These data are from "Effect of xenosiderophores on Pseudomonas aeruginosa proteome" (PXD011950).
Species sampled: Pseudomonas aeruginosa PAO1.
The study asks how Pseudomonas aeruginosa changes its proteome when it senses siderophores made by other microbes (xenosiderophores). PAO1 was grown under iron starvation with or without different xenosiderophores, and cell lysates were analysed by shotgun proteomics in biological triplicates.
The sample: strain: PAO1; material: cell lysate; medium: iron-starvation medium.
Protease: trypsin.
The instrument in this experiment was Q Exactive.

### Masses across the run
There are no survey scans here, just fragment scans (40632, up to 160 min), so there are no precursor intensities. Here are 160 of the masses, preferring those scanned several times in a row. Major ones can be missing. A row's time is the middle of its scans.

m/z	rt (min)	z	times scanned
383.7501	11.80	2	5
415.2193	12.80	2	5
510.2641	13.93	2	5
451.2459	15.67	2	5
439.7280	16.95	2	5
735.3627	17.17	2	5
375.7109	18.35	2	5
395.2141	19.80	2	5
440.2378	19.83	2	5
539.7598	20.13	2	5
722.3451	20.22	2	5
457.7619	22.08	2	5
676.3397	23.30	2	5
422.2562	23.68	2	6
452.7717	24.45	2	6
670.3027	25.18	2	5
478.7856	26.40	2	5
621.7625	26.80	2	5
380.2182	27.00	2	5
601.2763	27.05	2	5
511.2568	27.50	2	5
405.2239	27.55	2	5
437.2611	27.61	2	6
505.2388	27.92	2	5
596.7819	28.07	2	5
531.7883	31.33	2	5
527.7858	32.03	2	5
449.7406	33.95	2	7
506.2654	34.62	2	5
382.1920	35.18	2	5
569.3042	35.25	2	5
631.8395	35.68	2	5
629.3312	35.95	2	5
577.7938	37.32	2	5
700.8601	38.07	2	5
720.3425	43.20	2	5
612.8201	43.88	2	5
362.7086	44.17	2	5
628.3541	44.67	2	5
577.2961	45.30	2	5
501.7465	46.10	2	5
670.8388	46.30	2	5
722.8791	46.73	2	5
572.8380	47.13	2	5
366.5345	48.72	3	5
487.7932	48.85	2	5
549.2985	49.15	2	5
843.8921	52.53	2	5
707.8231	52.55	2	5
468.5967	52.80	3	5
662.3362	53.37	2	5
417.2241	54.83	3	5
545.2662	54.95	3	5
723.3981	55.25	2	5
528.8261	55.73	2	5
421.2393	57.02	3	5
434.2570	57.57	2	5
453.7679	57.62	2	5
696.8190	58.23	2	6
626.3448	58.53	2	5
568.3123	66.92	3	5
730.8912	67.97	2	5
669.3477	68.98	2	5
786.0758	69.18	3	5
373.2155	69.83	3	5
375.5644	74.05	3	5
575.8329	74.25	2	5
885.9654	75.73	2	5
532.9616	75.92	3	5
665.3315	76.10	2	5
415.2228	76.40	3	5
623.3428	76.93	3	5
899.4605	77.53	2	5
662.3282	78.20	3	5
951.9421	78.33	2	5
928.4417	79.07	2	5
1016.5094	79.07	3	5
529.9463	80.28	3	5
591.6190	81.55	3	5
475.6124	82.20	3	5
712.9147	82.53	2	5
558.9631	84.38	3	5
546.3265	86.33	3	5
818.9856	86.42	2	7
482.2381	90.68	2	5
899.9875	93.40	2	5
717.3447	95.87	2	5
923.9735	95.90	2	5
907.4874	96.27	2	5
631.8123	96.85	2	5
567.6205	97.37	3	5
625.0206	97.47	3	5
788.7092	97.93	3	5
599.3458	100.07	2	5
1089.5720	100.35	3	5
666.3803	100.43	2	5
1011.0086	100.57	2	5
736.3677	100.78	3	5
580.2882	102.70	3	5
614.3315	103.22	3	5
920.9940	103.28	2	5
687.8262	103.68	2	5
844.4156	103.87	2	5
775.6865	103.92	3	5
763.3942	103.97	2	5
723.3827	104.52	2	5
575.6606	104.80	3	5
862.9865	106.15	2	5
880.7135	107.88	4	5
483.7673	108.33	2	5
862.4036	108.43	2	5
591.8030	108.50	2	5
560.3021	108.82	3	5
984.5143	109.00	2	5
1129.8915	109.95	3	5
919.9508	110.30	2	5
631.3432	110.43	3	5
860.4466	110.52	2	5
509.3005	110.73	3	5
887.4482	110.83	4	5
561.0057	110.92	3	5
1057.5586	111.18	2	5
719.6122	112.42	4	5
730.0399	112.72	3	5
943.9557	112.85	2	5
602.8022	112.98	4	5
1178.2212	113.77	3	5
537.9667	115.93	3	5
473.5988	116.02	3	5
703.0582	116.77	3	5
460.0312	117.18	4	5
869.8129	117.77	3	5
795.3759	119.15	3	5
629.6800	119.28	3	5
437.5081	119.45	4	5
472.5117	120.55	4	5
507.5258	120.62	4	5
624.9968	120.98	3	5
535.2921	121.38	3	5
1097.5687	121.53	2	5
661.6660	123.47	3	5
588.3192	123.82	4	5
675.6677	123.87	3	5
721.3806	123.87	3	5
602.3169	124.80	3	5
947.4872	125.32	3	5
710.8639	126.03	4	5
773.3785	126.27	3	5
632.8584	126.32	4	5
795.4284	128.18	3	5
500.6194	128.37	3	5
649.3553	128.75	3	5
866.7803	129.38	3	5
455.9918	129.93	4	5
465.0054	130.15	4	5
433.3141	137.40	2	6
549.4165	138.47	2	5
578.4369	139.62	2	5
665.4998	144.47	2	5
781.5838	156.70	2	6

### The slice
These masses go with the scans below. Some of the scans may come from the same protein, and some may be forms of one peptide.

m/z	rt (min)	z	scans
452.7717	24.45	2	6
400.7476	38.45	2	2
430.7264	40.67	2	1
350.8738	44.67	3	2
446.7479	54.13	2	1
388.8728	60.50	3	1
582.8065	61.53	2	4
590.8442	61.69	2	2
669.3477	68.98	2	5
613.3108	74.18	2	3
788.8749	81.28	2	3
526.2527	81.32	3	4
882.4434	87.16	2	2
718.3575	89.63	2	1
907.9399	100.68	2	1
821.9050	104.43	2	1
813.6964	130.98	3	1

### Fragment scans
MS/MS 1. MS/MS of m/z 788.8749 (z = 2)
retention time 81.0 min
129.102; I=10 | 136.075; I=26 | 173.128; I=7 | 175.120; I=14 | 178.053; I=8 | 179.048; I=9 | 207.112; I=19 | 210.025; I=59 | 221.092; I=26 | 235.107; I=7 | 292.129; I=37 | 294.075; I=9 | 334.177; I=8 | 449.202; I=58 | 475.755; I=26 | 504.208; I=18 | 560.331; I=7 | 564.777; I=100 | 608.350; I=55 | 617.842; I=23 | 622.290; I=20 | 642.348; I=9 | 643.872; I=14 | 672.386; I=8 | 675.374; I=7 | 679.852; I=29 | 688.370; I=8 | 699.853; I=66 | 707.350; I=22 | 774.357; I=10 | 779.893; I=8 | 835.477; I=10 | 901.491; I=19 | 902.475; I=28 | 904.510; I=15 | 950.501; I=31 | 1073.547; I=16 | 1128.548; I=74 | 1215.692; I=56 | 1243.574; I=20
Ions assigned: 179.048 y1 +C[Carbamidomethyl] | 294.075 y2 +D | 504.208 y4 +PL | 774.357 y6 +RN | 1128.548 y9 +PEK | 564.777 y9(2+) | 1243.574 y10 +D | 622.290 y10(2+) | 707.350 y12(2+) +GI | 221.092 b2 +YG | 334.177 b3 +I | 449.202 b4 +D | 1073.547 b9 | 699.853 b12(2+) +PLD | 136.075 imm Y
Suggested sequence: YGIDPEKRNPLDC[Carbamidomethyl] [0.99]
Protein: Pyruvate dehydrogenase E1 component (aceE, Q59637)

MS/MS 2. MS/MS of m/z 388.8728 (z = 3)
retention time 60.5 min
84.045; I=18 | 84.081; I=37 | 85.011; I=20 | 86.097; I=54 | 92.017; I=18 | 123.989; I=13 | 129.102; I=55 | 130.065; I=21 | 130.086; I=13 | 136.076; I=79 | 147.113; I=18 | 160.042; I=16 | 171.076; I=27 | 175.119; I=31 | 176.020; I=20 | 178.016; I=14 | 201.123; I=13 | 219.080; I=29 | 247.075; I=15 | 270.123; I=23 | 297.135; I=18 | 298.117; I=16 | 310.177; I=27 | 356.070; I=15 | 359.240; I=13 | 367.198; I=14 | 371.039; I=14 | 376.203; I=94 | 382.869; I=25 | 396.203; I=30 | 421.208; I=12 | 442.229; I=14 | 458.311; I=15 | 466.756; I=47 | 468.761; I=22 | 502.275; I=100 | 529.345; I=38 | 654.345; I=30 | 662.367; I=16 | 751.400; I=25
Ions assigned: 147.113 y1 +K | 310.177 y2 +Y | 654.345 y5 +SKE | 751.400 y6 +P | 376.203 y6(2+) | 129.102 y1-18 | 130.086 y1-17 | 421.208 y3-18 | 367.198 y6-18(2+) | 297.135 b2-18 | 298.117 b2-17 | 396.203 b3-18 | 382.869 precursor-18(3+) | 442.229 internal PSKE | 84.045 imm E-18 | 84.081 imm K-17 | 136.076 imm Y
Suggested sequence: QWVPSKEYK [0.99]
Protein: Pyruvate dehydrogenase E1 component (aceE, Q59637)

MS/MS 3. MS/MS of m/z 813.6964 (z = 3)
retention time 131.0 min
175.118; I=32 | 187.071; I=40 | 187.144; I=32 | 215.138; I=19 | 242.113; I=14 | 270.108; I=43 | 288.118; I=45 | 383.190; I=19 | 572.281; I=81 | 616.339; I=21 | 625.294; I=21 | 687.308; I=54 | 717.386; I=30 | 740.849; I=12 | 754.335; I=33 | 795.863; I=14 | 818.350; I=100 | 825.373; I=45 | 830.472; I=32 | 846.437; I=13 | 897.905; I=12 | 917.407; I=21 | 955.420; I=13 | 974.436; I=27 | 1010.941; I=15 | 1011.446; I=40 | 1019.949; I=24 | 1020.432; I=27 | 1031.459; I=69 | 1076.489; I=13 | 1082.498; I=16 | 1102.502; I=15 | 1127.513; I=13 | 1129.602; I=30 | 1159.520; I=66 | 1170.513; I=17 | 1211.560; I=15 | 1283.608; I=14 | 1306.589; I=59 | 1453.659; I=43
Ions assigned: 175.118 y1 +R | 572.281 y4 +SYF | 687.308 y5 +D | 818.350 y6 +M | 917.407 y7 +V | 974.436 y8 +G | 1031.459 y9 +G | 1102.502 y10 +A | 1159.520 y11 +G | 1306.589 y12 +F | 1453.659 y13 +F | 795.863 y14(2+) +H | 897.905 y16(2+) +FG | 955.420 y17(2+) +D | 1019.949 y18(2+) +E | 1076.489 y19(2+) +L | 187.071 b2 +DA | 288.118 b3 +T | 1010.941 y18-18(2+) | 270.108 b3-18 | 383.190 b4-18 | 187.144 internal TL-28 | 215.138 internal TL
Suggested sequence: DATLEDFGHFFGAGGVMDSYFR [0.99]
Protein: Type VI secretion system component TssM1 (tssM1, Q9I755)

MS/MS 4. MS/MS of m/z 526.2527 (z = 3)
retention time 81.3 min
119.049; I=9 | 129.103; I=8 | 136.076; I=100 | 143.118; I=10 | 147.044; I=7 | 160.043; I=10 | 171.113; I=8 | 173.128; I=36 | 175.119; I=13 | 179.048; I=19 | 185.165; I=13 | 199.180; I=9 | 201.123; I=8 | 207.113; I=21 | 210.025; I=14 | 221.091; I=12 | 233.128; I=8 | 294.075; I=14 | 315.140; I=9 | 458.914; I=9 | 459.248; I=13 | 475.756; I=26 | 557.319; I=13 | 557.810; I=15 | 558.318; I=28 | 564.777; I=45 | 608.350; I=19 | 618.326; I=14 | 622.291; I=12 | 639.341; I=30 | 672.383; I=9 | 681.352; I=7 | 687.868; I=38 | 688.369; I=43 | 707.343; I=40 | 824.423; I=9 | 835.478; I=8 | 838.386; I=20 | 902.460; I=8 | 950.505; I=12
The same neutral mass as scan 1, at another charge and at about the same time. Recurring here: that scan's b2, y1, y2, y9(2+), y10(2+) and y12(2+).
Ions assigned: 179.048 y1 +C[Carbamidomethyl] | 294.075 y2 +D | 902.460 y7 | 564.777 y9(2+) +PE | 622.291 y10(2+) +D | 707.343 y12(2+) +GI | 221.091 b2 +YG | 136.076 imm Y
Suggested sequence: YGIDPEKRNPLDC[Carbamidomethyl] [0.99]
Protein: Pyruvate dehydrogenase E1 component (aceE, Q59637)

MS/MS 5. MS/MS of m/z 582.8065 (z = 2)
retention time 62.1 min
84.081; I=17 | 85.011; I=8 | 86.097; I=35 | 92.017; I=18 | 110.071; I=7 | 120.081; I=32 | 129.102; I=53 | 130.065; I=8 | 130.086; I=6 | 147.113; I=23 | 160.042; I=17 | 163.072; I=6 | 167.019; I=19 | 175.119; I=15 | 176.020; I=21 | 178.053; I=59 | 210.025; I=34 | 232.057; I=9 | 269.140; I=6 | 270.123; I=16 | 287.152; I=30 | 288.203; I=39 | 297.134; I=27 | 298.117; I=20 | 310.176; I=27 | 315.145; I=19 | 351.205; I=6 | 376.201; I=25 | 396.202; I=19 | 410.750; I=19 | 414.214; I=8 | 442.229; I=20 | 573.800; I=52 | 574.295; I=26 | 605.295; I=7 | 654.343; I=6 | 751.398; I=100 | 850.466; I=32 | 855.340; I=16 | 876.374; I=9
The same neutral mass as scan 2, in a different charge state, but 2 min later. Shared peaks include that scan's y1, y2, y5, y6 and y6(2+).
Ions assigned: 147.113 y1 +K | 310.176 y2 +Y | 654.343 y5 +SKE | 751.398 y6 +P | 376.201 y6(2+) | 850.466 y7 +V | 315.145 b2 +QW | 414.214 b3 +V | 129.102 y1-18 | 130.086 y1-17 | 297.134 b2-18 | 298.117 b2-17 | 396.202 b3-18 | 287.152 a2 | 573.800 precursor-18(2+) | 574.295 precursor-17(2+) | 442.229 internal PSKE | 605.295 internal PSKEY | 84.081 imm K-17
Suggested sequence: QWVPSKEYK [0.99]
Protein: Pyruvate dehydrogenase E1 component (aceE, Q59637)

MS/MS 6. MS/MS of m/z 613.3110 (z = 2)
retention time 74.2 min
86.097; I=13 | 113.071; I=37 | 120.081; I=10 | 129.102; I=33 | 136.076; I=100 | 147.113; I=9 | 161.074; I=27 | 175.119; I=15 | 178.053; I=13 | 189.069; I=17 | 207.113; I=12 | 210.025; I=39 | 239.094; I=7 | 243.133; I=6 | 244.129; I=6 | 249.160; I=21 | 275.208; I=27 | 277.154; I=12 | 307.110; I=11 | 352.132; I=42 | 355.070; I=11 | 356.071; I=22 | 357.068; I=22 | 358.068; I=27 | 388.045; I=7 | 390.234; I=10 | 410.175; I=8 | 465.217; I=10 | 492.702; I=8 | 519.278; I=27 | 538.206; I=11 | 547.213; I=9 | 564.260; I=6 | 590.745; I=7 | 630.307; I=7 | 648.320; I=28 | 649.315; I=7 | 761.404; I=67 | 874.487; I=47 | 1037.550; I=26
Ions assigned: 147.113 y1 +K | 275.208 y2 +K | 390.234 y3 +D | 519.278 y4 +E | 648.320 y5 +E | 761.404 y6 +L | 874.487 y7 +L | 1037.550 y8 +Y | 189.069 b2 +GM | 352.132 b3 +Y | 465.217 b4 +L | 129.102 y1-18 | 630.307 y5-18 | 161.074 a2 | 243.133 internal LE | 244.129 internal DK | 249.160 internal YL-28 | 277.154 internal YL | 86.097 imm L/I | 136.076 imm Y
Suggested sequence: GMYLLEEDKK [0.99]
Protein: Pyruvate dehydrogenase E1 component (aceE, Q59637)

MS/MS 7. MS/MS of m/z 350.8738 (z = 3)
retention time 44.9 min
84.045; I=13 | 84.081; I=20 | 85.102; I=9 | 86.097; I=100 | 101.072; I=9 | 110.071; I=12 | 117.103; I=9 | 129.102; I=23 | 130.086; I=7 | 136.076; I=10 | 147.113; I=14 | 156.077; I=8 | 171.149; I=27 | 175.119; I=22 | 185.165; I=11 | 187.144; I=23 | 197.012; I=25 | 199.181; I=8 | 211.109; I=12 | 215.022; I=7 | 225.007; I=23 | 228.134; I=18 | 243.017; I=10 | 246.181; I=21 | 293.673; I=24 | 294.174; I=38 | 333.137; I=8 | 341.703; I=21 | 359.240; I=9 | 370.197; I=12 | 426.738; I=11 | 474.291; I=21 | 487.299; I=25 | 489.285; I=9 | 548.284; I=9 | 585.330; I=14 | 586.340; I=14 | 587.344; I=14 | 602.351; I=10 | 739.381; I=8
Ions assigned: 156.077 y1 +H | 739.381 y6 | 370.197 y6(2+) | 426.738 y7(2+) +L | 171.149 a2 | 84.081 imm K-17 | 86.097 imm L/I | 110.071 imm H
Suggested sequence: VVLNNLKNH [0.90]
Protein: Phosphoribosylformylglycinamidine cyclo-ligase (purM, Q9I513)

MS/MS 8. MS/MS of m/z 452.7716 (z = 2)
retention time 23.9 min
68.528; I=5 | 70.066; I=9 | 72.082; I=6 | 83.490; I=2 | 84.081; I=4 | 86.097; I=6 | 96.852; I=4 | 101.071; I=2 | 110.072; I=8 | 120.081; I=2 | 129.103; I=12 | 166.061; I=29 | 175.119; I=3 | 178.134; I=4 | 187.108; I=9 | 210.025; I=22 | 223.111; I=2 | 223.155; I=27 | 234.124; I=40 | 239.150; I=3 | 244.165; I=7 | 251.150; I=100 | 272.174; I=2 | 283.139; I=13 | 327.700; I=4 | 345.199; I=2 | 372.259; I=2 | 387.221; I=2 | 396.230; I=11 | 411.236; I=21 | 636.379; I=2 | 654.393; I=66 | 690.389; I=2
Ions assigned: 244.165 y2 +PK | 372.259 y3 +K | 654.393 y6 +PGQ | 327.700 y6(2+) | 396.230 y7(2+) +H | 251.150 b2 +LH | 129.103 y1-18 | 223.155 a2 | 283.139 internal PGQ | 411.236 internal PGQK | 70.066 imm P | 84.081 imm K-17 | 86.097 imm L/I | 101.071 imm Q | 110.072 imm H
Suggested sequence: LHPGQKPK [0.98]
Protein: Pyruvate dehydrogenase E1 component (aceE, Q59637)

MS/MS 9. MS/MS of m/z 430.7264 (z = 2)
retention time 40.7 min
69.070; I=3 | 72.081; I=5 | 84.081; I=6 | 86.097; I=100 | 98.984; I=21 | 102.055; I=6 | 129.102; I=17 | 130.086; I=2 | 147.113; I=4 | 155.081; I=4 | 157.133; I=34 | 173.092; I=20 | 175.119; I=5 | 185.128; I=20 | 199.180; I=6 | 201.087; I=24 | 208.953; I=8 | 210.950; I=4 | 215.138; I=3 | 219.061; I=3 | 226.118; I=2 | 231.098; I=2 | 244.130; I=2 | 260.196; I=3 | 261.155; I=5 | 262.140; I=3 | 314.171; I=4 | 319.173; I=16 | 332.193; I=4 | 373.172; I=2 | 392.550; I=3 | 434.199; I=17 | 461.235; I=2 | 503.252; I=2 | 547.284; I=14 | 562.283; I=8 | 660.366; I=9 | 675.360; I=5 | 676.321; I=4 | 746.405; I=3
Ions assigned: 175.119 y1 +R | 319.173 y3 +GS | 434.199 y4 +D | 547.284 y5 +I | 660.366 y6 +I | 201.087 b2 +AE | 314.171 b3 +I | 173.092 a2 | 373.172 internal IDGS | 86.097 imm L/I | 102.055 imm E
Suggested sequence: AEIIDGSR [0.85]
Protein: Phosphoribosylformylglycinamidine cyclo-ligase (purM, Q9I513)
Likely interfering peptide: IAITEANK (2+), giving 147.113 y1 | 185.128 b2 | 261.155 y2 | 332.193 y3 | 461.235 y4 | 562.283 y5 | 746.405 y7

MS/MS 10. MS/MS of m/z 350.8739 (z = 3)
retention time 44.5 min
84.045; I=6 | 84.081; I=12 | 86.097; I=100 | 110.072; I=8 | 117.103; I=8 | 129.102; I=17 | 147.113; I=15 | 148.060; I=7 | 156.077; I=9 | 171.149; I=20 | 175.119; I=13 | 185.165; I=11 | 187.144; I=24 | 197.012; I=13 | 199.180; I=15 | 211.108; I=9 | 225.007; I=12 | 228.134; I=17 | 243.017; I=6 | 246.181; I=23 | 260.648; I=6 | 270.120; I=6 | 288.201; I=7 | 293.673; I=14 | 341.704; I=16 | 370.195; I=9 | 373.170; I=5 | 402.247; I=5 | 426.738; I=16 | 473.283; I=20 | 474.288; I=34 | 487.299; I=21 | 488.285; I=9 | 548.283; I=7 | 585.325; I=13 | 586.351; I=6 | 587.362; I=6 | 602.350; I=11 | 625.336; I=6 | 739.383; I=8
The same precursor as scan 7 and at about the same time. The peaks in common include scan 7's y1, y6, y6(2+) and y7(2+).
Ions assigned: 156.077 y1 +H | 270.120 y2 +N | 625.336 y5 +NLK | 739.383 y6 +N | 370.195 y6(2+) | 426.738 y7(2+) +L | 171.149 a2 | 84.081 imm K-17 | 86.097 imm L/I | 110.072 imm H
Suggested sequence: VVLNNLKNH [0.99]
Protein: Phosphoribosylformylglycinamidine cyclo-ligase (purM, Q9I513)

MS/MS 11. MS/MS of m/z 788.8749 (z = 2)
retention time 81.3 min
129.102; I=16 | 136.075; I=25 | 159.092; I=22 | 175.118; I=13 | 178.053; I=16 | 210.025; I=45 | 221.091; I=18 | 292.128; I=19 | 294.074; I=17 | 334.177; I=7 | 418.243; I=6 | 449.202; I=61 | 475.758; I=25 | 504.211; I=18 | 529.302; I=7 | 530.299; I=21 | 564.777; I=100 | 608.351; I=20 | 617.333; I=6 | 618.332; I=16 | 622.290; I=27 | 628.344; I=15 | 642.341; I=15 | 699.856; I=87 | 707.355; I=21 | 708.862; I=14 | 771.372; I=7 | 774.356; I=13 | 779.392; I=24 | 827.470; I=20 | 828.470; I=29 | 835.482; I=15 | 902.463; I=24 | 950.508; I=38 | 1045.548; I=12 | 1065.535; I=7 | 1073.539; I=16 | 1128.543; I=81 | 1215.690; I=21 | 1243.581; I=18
The same precursor as scan 1 and at about the same time. Recurring here: scan 1's y2, y4, y6, y9, y9(2+), y10, y10(2+) and y12(2+).
Ions assigned: 294.074 y2 +DC[Carbamidomethyl] | 504.211 y4 +PL | 774.356 y6 +RN | 902.463 y7 +K | 1128.543 y9 +PE | 564.777 y9(2+) | 1243.581 y10 +D | 622.290 y10(2+) | 707.355 y12(2+) +GI | 221.091 b2 +YG | 334.177 b3 +I | 449.202 b4 +D | 1073.539 b9 | 642.341 b11(2+) +PL | 699.856 b12(2+) +D | 1045.548 a9 | 136.075 imm Y
Suggested sequence: YGIDPEKRNPLDC[Carbamidomethyl] [0.99]
Protein: Pyruvate dehydrogenase E1 component (aceE, Q59637)

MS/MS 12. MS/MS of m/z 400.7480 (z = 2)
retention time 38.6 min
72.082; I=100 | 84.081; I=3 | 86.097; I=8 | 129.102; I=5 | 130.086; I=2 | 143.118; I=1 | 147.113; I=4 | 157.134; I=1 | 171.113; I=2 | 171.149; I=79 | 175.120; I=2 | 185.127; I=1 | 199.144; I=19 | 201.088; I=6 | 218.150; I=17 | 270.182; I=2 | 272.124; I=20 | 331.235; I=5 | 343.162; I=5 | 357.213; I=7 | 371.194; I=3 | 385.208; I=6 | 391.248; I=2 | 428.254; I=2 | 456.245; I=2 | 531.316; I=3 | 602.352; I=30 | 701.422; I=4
Ions assigned: 147.113 y1 +K | 218.150 y2 +A | 331.235 y3 +I | 531.316 y5 +EA | 602.352 y6 +A | 701.422 y7 +V | 199.144 b2 +VV | 270.182 b3 +A | 129.102 y1-18 | 130.086 y1-17 | 171.149 a2 | 143.118 internal VA-28 | 157.134 internal AI-28 | 171.113 internal VA | 185.127 internal AI | 201.088 internal AE | 272.124 internal AEA | 371.194 internal VAEA | 385.208 internal AEAI | 72.082 imm V | 84.081 imm K-17 | 86.097 imm L/I
Suggested sequence: VVAEAIAK [0.98]
Protein: Pyruvate dehydrogenase E1 component (aceE, Q59637)

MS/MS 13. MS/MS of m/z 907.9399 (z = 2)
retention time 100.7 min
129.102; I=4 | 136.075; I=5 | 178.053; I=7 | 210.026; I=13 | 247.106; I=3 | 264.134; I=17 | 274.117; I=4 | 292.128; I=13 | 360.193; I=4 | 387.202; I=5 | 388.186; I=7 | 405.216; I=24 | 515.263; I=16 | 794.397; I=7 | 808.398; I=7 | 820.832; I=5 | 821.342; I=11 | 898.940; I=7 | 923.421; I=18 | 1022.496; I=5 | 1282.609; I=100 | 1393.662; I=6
Ions assigned: 808.398 y7 | 923.421 y8 +D | 1022.496 y9 +V | 1282.609 y11 +PY | 292.128 b2 +QY | 405.216 b3 +L | 1393.662 y12-17 | 274.117 b2-18 | 387.202 b3-18 | 388.186 b3-17 | 515.263 b4-18 | 264.134 a2 | 898.940 precursor-18(2+) | 360.193 internal PYV | 136.075 imm Y
Suggested sequence: QYLQPYVDTSASTWR [0.90]
Protein: Type VI secretion system component TssM1 (tssM1, Q9I755)

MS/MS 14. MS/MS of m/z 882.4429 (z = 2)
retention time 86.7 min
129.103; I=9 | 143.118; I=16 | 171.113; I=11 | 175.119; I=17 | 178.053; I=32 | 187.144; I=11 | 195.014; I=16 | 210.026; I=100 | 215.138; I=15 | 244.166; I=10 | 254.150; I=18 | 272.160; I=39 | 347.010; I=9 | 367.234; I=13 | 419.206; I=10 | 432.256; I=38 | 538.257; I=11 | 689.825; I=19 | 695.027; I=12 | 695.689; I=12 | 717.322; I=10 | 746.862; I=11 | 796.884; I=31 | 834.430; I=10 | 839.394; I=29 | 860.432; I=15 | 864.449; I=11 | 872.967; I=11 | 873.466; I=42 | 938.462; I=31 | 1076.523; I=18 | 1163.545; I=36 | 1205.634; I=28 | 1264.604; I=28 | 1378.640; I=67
Ions assigned: nothing assigned
Suggested sequence: none found

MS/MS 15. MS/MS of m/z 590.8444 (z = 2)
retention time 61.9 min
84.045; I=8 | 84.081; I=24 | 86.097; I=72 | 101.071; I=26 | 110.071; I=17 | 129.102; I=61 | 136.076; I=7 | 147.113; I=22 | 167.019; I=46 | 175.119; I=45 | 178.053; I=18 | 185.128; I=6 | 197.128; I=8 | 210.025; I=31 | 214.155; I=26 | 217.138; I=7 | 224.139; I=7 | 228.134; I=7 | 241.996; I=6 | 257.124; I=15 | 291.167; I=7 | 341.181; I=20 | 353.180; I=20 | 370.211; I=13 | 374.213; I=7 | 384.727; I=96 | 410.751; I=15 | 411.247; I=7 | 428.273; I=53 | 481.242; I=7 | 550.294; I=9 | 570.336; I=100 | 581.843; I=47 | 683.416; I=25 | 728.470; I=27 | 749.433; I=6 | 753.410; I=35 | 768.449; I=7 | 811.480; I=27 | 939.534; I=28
Ions assigned: 175.119 y1 +R | 374.213 y3 +AQ | 570.336 y5 +PV | 683.416 y6 +L | 811.480 y7 +Q | 939.534 y8 +Q | 370.211 b3 +QLQ | 224.139 b2-18 | 353.180 b3-17 | 481.242 b4-17 | 101.071 a1 | 214.155 a2 | 581.843 precursor-18(2+) | 197.128 internal PV | 257.124 internal QQ | 84.045 imm Q-17 | 86.097 imm L/I
Suggested sequence: QLQQLPVAQR [0.99]
Protein: Type VI secretion system component TssM1 (tssM1, Q9I755)

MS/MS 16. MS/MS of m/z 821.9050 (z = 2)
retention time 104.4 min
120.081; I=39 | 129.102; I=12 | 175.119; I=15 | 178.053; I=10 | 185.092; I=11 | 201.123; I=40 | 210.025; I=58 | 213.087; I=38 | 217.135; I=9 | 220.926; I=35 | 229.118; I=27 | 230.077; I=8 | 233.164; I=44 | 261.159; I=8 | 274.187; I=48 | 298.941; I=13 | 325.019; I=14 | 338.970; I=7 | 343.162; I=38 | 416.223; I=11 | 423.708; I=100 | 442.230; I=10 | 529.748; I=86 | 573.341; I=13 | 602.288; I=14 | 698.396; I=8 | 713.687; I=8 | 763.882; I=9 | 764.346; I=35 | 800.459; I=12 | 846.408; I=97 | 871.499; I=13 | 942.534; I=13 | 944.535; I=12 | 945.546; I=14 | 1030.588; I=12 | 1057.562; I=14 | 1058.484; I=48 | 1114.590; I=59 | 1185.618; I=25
Ions assigned: 175.119 y1 +R | 274.187 y2 +V | 573.341 y5 +ALD | 800.459 y7 +NL | 871.499 y8 +A | 942.534 y9 +A | 1057.562 y10 +D | 1114.590 y11 +G | 1185.618 y12 +A | 229.118 b2 +DL | 343.162 b3 +N | 201.123 a2
Suggested sequence: DLNDAGDAANLALDVR [0.99]
Protein: Type VI secretion system component TssM1 (tssM1, Q9I755)

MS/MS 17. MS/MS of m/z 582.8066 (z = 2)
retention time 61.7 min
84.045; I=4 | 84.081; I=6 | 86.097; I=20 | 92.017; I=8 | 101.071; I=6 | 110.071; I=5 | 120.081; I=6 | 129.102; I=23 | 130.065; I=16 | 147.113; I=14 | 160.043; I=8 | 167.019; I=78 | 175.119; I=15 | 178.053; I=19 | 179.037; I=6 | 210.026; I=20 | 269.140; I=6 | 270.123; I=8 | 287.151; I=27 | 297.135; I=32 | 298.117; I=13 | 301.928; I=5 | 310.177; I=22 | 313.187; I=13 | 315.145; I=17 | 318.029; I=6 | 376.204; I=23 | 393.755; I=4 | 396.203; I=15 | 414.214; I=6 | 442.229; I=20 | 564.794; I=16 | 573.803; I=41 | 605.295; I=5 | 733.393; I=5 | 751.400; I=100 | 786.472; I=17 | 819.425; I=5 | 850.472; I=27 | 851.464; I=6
The same precursor as scan 5 and at about the same time. Shared peaks include that scan's b2, b3, y1, y2, y6, y6(2+) and y7.
Ions assigned: 147.113 y1 +K | 310.177 y2 +Y | 751.400 y6 | 376.204 y6(2+) | 850.472 y7 +V | 315.145 b2 +QW | 414.214 b3 +V | 129.102 y1-18 | 733.393 y6-18 | 297.135 b2-18 | 298.117 b2-17 | 396.203 b3-18 | 101.071 a1 | 287.151 a2 | 573.803 precursor-18(2+) | 313.187 internal PSK | 442.229 internal PSKE | 605.295 internal PSKEY | 84.045 imm E-18 | 84.081 imm K-17
Suggested sequence: QWVPSKEYK [0.99]
Protein: Pyruvate dehydrogenase E1 component (aceE, Q59637)

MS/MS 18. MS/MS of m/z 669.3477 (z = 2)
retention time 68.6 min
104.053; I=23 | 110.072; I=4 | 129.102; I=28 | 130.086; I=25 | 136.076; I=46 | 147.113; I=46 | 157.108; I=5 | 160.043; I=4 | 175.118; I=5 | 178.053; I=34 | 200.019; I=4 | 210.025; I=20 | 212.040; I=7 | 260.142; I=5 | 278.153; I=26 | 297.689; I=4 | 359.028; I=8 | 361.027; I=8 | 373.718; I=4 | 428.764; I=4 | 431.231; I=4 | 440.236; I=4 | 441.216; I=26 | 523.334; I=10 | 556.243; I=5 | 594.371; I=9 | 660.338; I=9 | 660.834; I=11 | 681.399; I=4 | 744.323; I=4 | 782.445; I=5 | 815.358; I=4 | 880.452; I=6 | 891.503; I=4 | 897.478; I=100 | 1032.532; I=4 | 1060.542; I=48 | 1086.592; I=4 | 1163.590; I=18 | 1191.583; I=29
Ions assigned: 147.113 y1 +K | 278.153 y2 +M | 441.216 y3 +Y | 556.243 y4 +D | 744.323 y6 +ST | 815.358 y7 +A | 523.334 b5 | 594.371 b6 +A | 297.689 b6(2+) | 681.399 b7 +S | 782.445 b8 +T | 897.478 b9 +D | 1060.542 b10 +Y | 1191.583 b11 +M | 129.102 y1-18 | 130.086 y1-17 | 260.142 y2-18 | 880.452 b9-17 | 440.236 b9-18(2+) | 1163.590 a11 | 660.338 precursor-18(2+) | 660.834 precursor-17(2+) | 104.053 imm M | 136.076 imm Y
Suggested sequence: RGPVIASTDYMK [0.99]
Protein: Pyruvate dehydrogenase E1 component (aceE, Q59637)

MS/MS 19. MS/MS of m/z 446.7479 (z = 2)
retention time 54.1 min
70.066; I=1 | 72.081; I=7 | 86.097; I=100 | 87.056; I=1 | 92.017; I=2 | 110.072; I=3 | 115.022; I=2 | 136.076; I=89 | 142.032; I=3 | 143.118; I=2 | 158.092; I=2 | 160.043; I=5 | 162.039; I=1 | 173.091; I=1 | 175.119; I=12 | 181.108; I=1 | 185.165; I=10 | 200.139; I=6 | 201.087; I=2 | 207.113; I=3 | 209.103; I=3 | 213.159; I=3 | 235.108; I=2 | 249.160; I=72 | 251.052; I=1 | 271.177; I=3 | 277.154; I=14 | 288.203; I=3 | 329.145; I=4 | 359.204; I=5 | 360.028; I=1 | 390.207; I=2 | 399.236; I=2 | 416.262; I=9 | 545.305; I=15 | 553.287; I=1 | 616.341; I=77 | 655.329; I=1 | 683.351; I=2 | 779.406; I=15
Ions assigned: 175.119 y1 +R | 288.203 y2 +I | 416.262 y3 +Q | 545.305 y4 +E | 616.341 y5 +A | 779.406 y6 +Y | 390.207 y6(2+) | 277.154 b2 +LY | 158.092 y1-17 | 271.177 y2-17 | 399.236 y3-17 | 249.160 a2 | 173.091 internal AE-28 | 201.087 internal AE | 207.113 internal YA-28 | 235.108 internal YA | 329.145 internal AEQ | 86.097 imm L/I | 136.076 imm Y
Suggested sequence: LYAEQIR [0.99]
Protein: Pyruvate dehydrogenase E1 component (aceE, Q59637)

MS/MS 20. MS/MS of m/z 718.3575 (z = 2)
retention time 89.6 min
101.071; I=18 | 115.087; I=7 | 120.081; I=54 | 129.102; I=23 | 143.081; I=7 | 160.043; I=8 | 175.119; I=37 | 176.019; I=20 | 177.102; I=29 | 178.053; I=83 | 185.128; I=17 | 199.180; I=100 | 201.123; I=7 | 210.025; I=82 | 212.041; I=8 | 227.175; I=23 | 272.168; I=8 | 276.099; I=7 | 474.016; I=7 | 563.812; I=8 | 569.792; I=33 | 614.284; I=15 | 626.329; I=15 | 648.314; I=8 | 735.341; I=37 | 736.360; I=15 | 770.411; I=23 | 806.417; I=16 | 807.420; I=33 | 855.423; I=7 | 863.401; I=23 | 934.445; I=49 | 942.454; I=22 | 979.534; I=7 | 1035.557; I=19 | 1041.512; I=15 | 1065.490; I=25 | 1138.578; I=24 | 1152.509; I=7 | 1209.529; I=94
Ions assigned: 175.119 y1 +R | 648.314 y5 | 735.341 y6 +S | 863.401 y7 +Q | 934.445 y8 +A | 1065.490 y9 +M | 1152.509 y10 +S | 1209.529 y11 +G | 227.175 b2 +LI | 199.180 a2 | 276.099 internal GSM | 101.071 imm Q
Suggested sequence: LIGSMAQSMNLDR [0.99]
Protein: Type VI secretion system component TssM1 (tssM1, Q9I755)

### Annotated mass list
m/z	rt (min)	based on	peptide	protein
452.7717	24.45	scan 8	LHPGQKPK	aceE
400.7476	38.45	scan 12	VVAEAIAK	aceE
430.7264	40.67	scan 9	AEIIDGSR	purM
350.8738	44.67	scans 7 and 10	VVLNNLKNH	purM
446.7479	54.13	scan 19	LYAEQIR	aceE
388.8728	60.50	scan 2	QWVPSKEYK	aceE
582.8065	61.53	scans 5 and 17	QWVPSKEYK	aceE
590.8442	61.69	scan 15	QLQQLPVAQR	tssM1
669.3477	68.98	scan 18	RGPVIASTDYMK	aceE
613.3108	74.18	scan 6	GMYLLEEDKK	aceE
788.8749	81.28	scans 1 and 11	YGIDPEKRNPLDC[Carbamidomethyl]	aceE
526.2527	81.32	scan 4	YGIDPEKRNPLDC[Carbamidomethyl]	aceE
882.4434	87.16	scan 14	unlabelled	-
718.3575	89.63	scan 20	LIGSMAQSMNLDR	tssM1
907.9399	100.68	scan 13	QYLQPYVDTSASTWR	tssM1
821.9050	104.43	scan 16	DLNDAGDAANLALDVR	tssM1
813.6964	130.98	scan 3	DATLEDFGHFFGAGGVMDSYFR	tssM1

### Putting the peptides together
- Scans 1, 2, 4, 5, 6, 8, 11, 12, 17, 18 and 19: 7 peptides of Pyruvate dehydrogenase E1 component (aceE, Q59637). These scans cover residues 705-714, 771-778, 790-817 and 862-882 of its 882 residues.
- Scans 3, 13, 15, 16 and 20: 5 peptides of Type VI secretion system component TssM1 (tssM1, Q9I755). These scans cover residues 316-328, 567-576, 653-668 and 899-935 of its 1101 residues.
- Scans 7, 9 and 10: 2 peptides of Phosphoribosylformylglycinamidine cyclo-ligase (purM, Q9I513). These scans cover residues 168-175 and 345-353 of its 353 residues.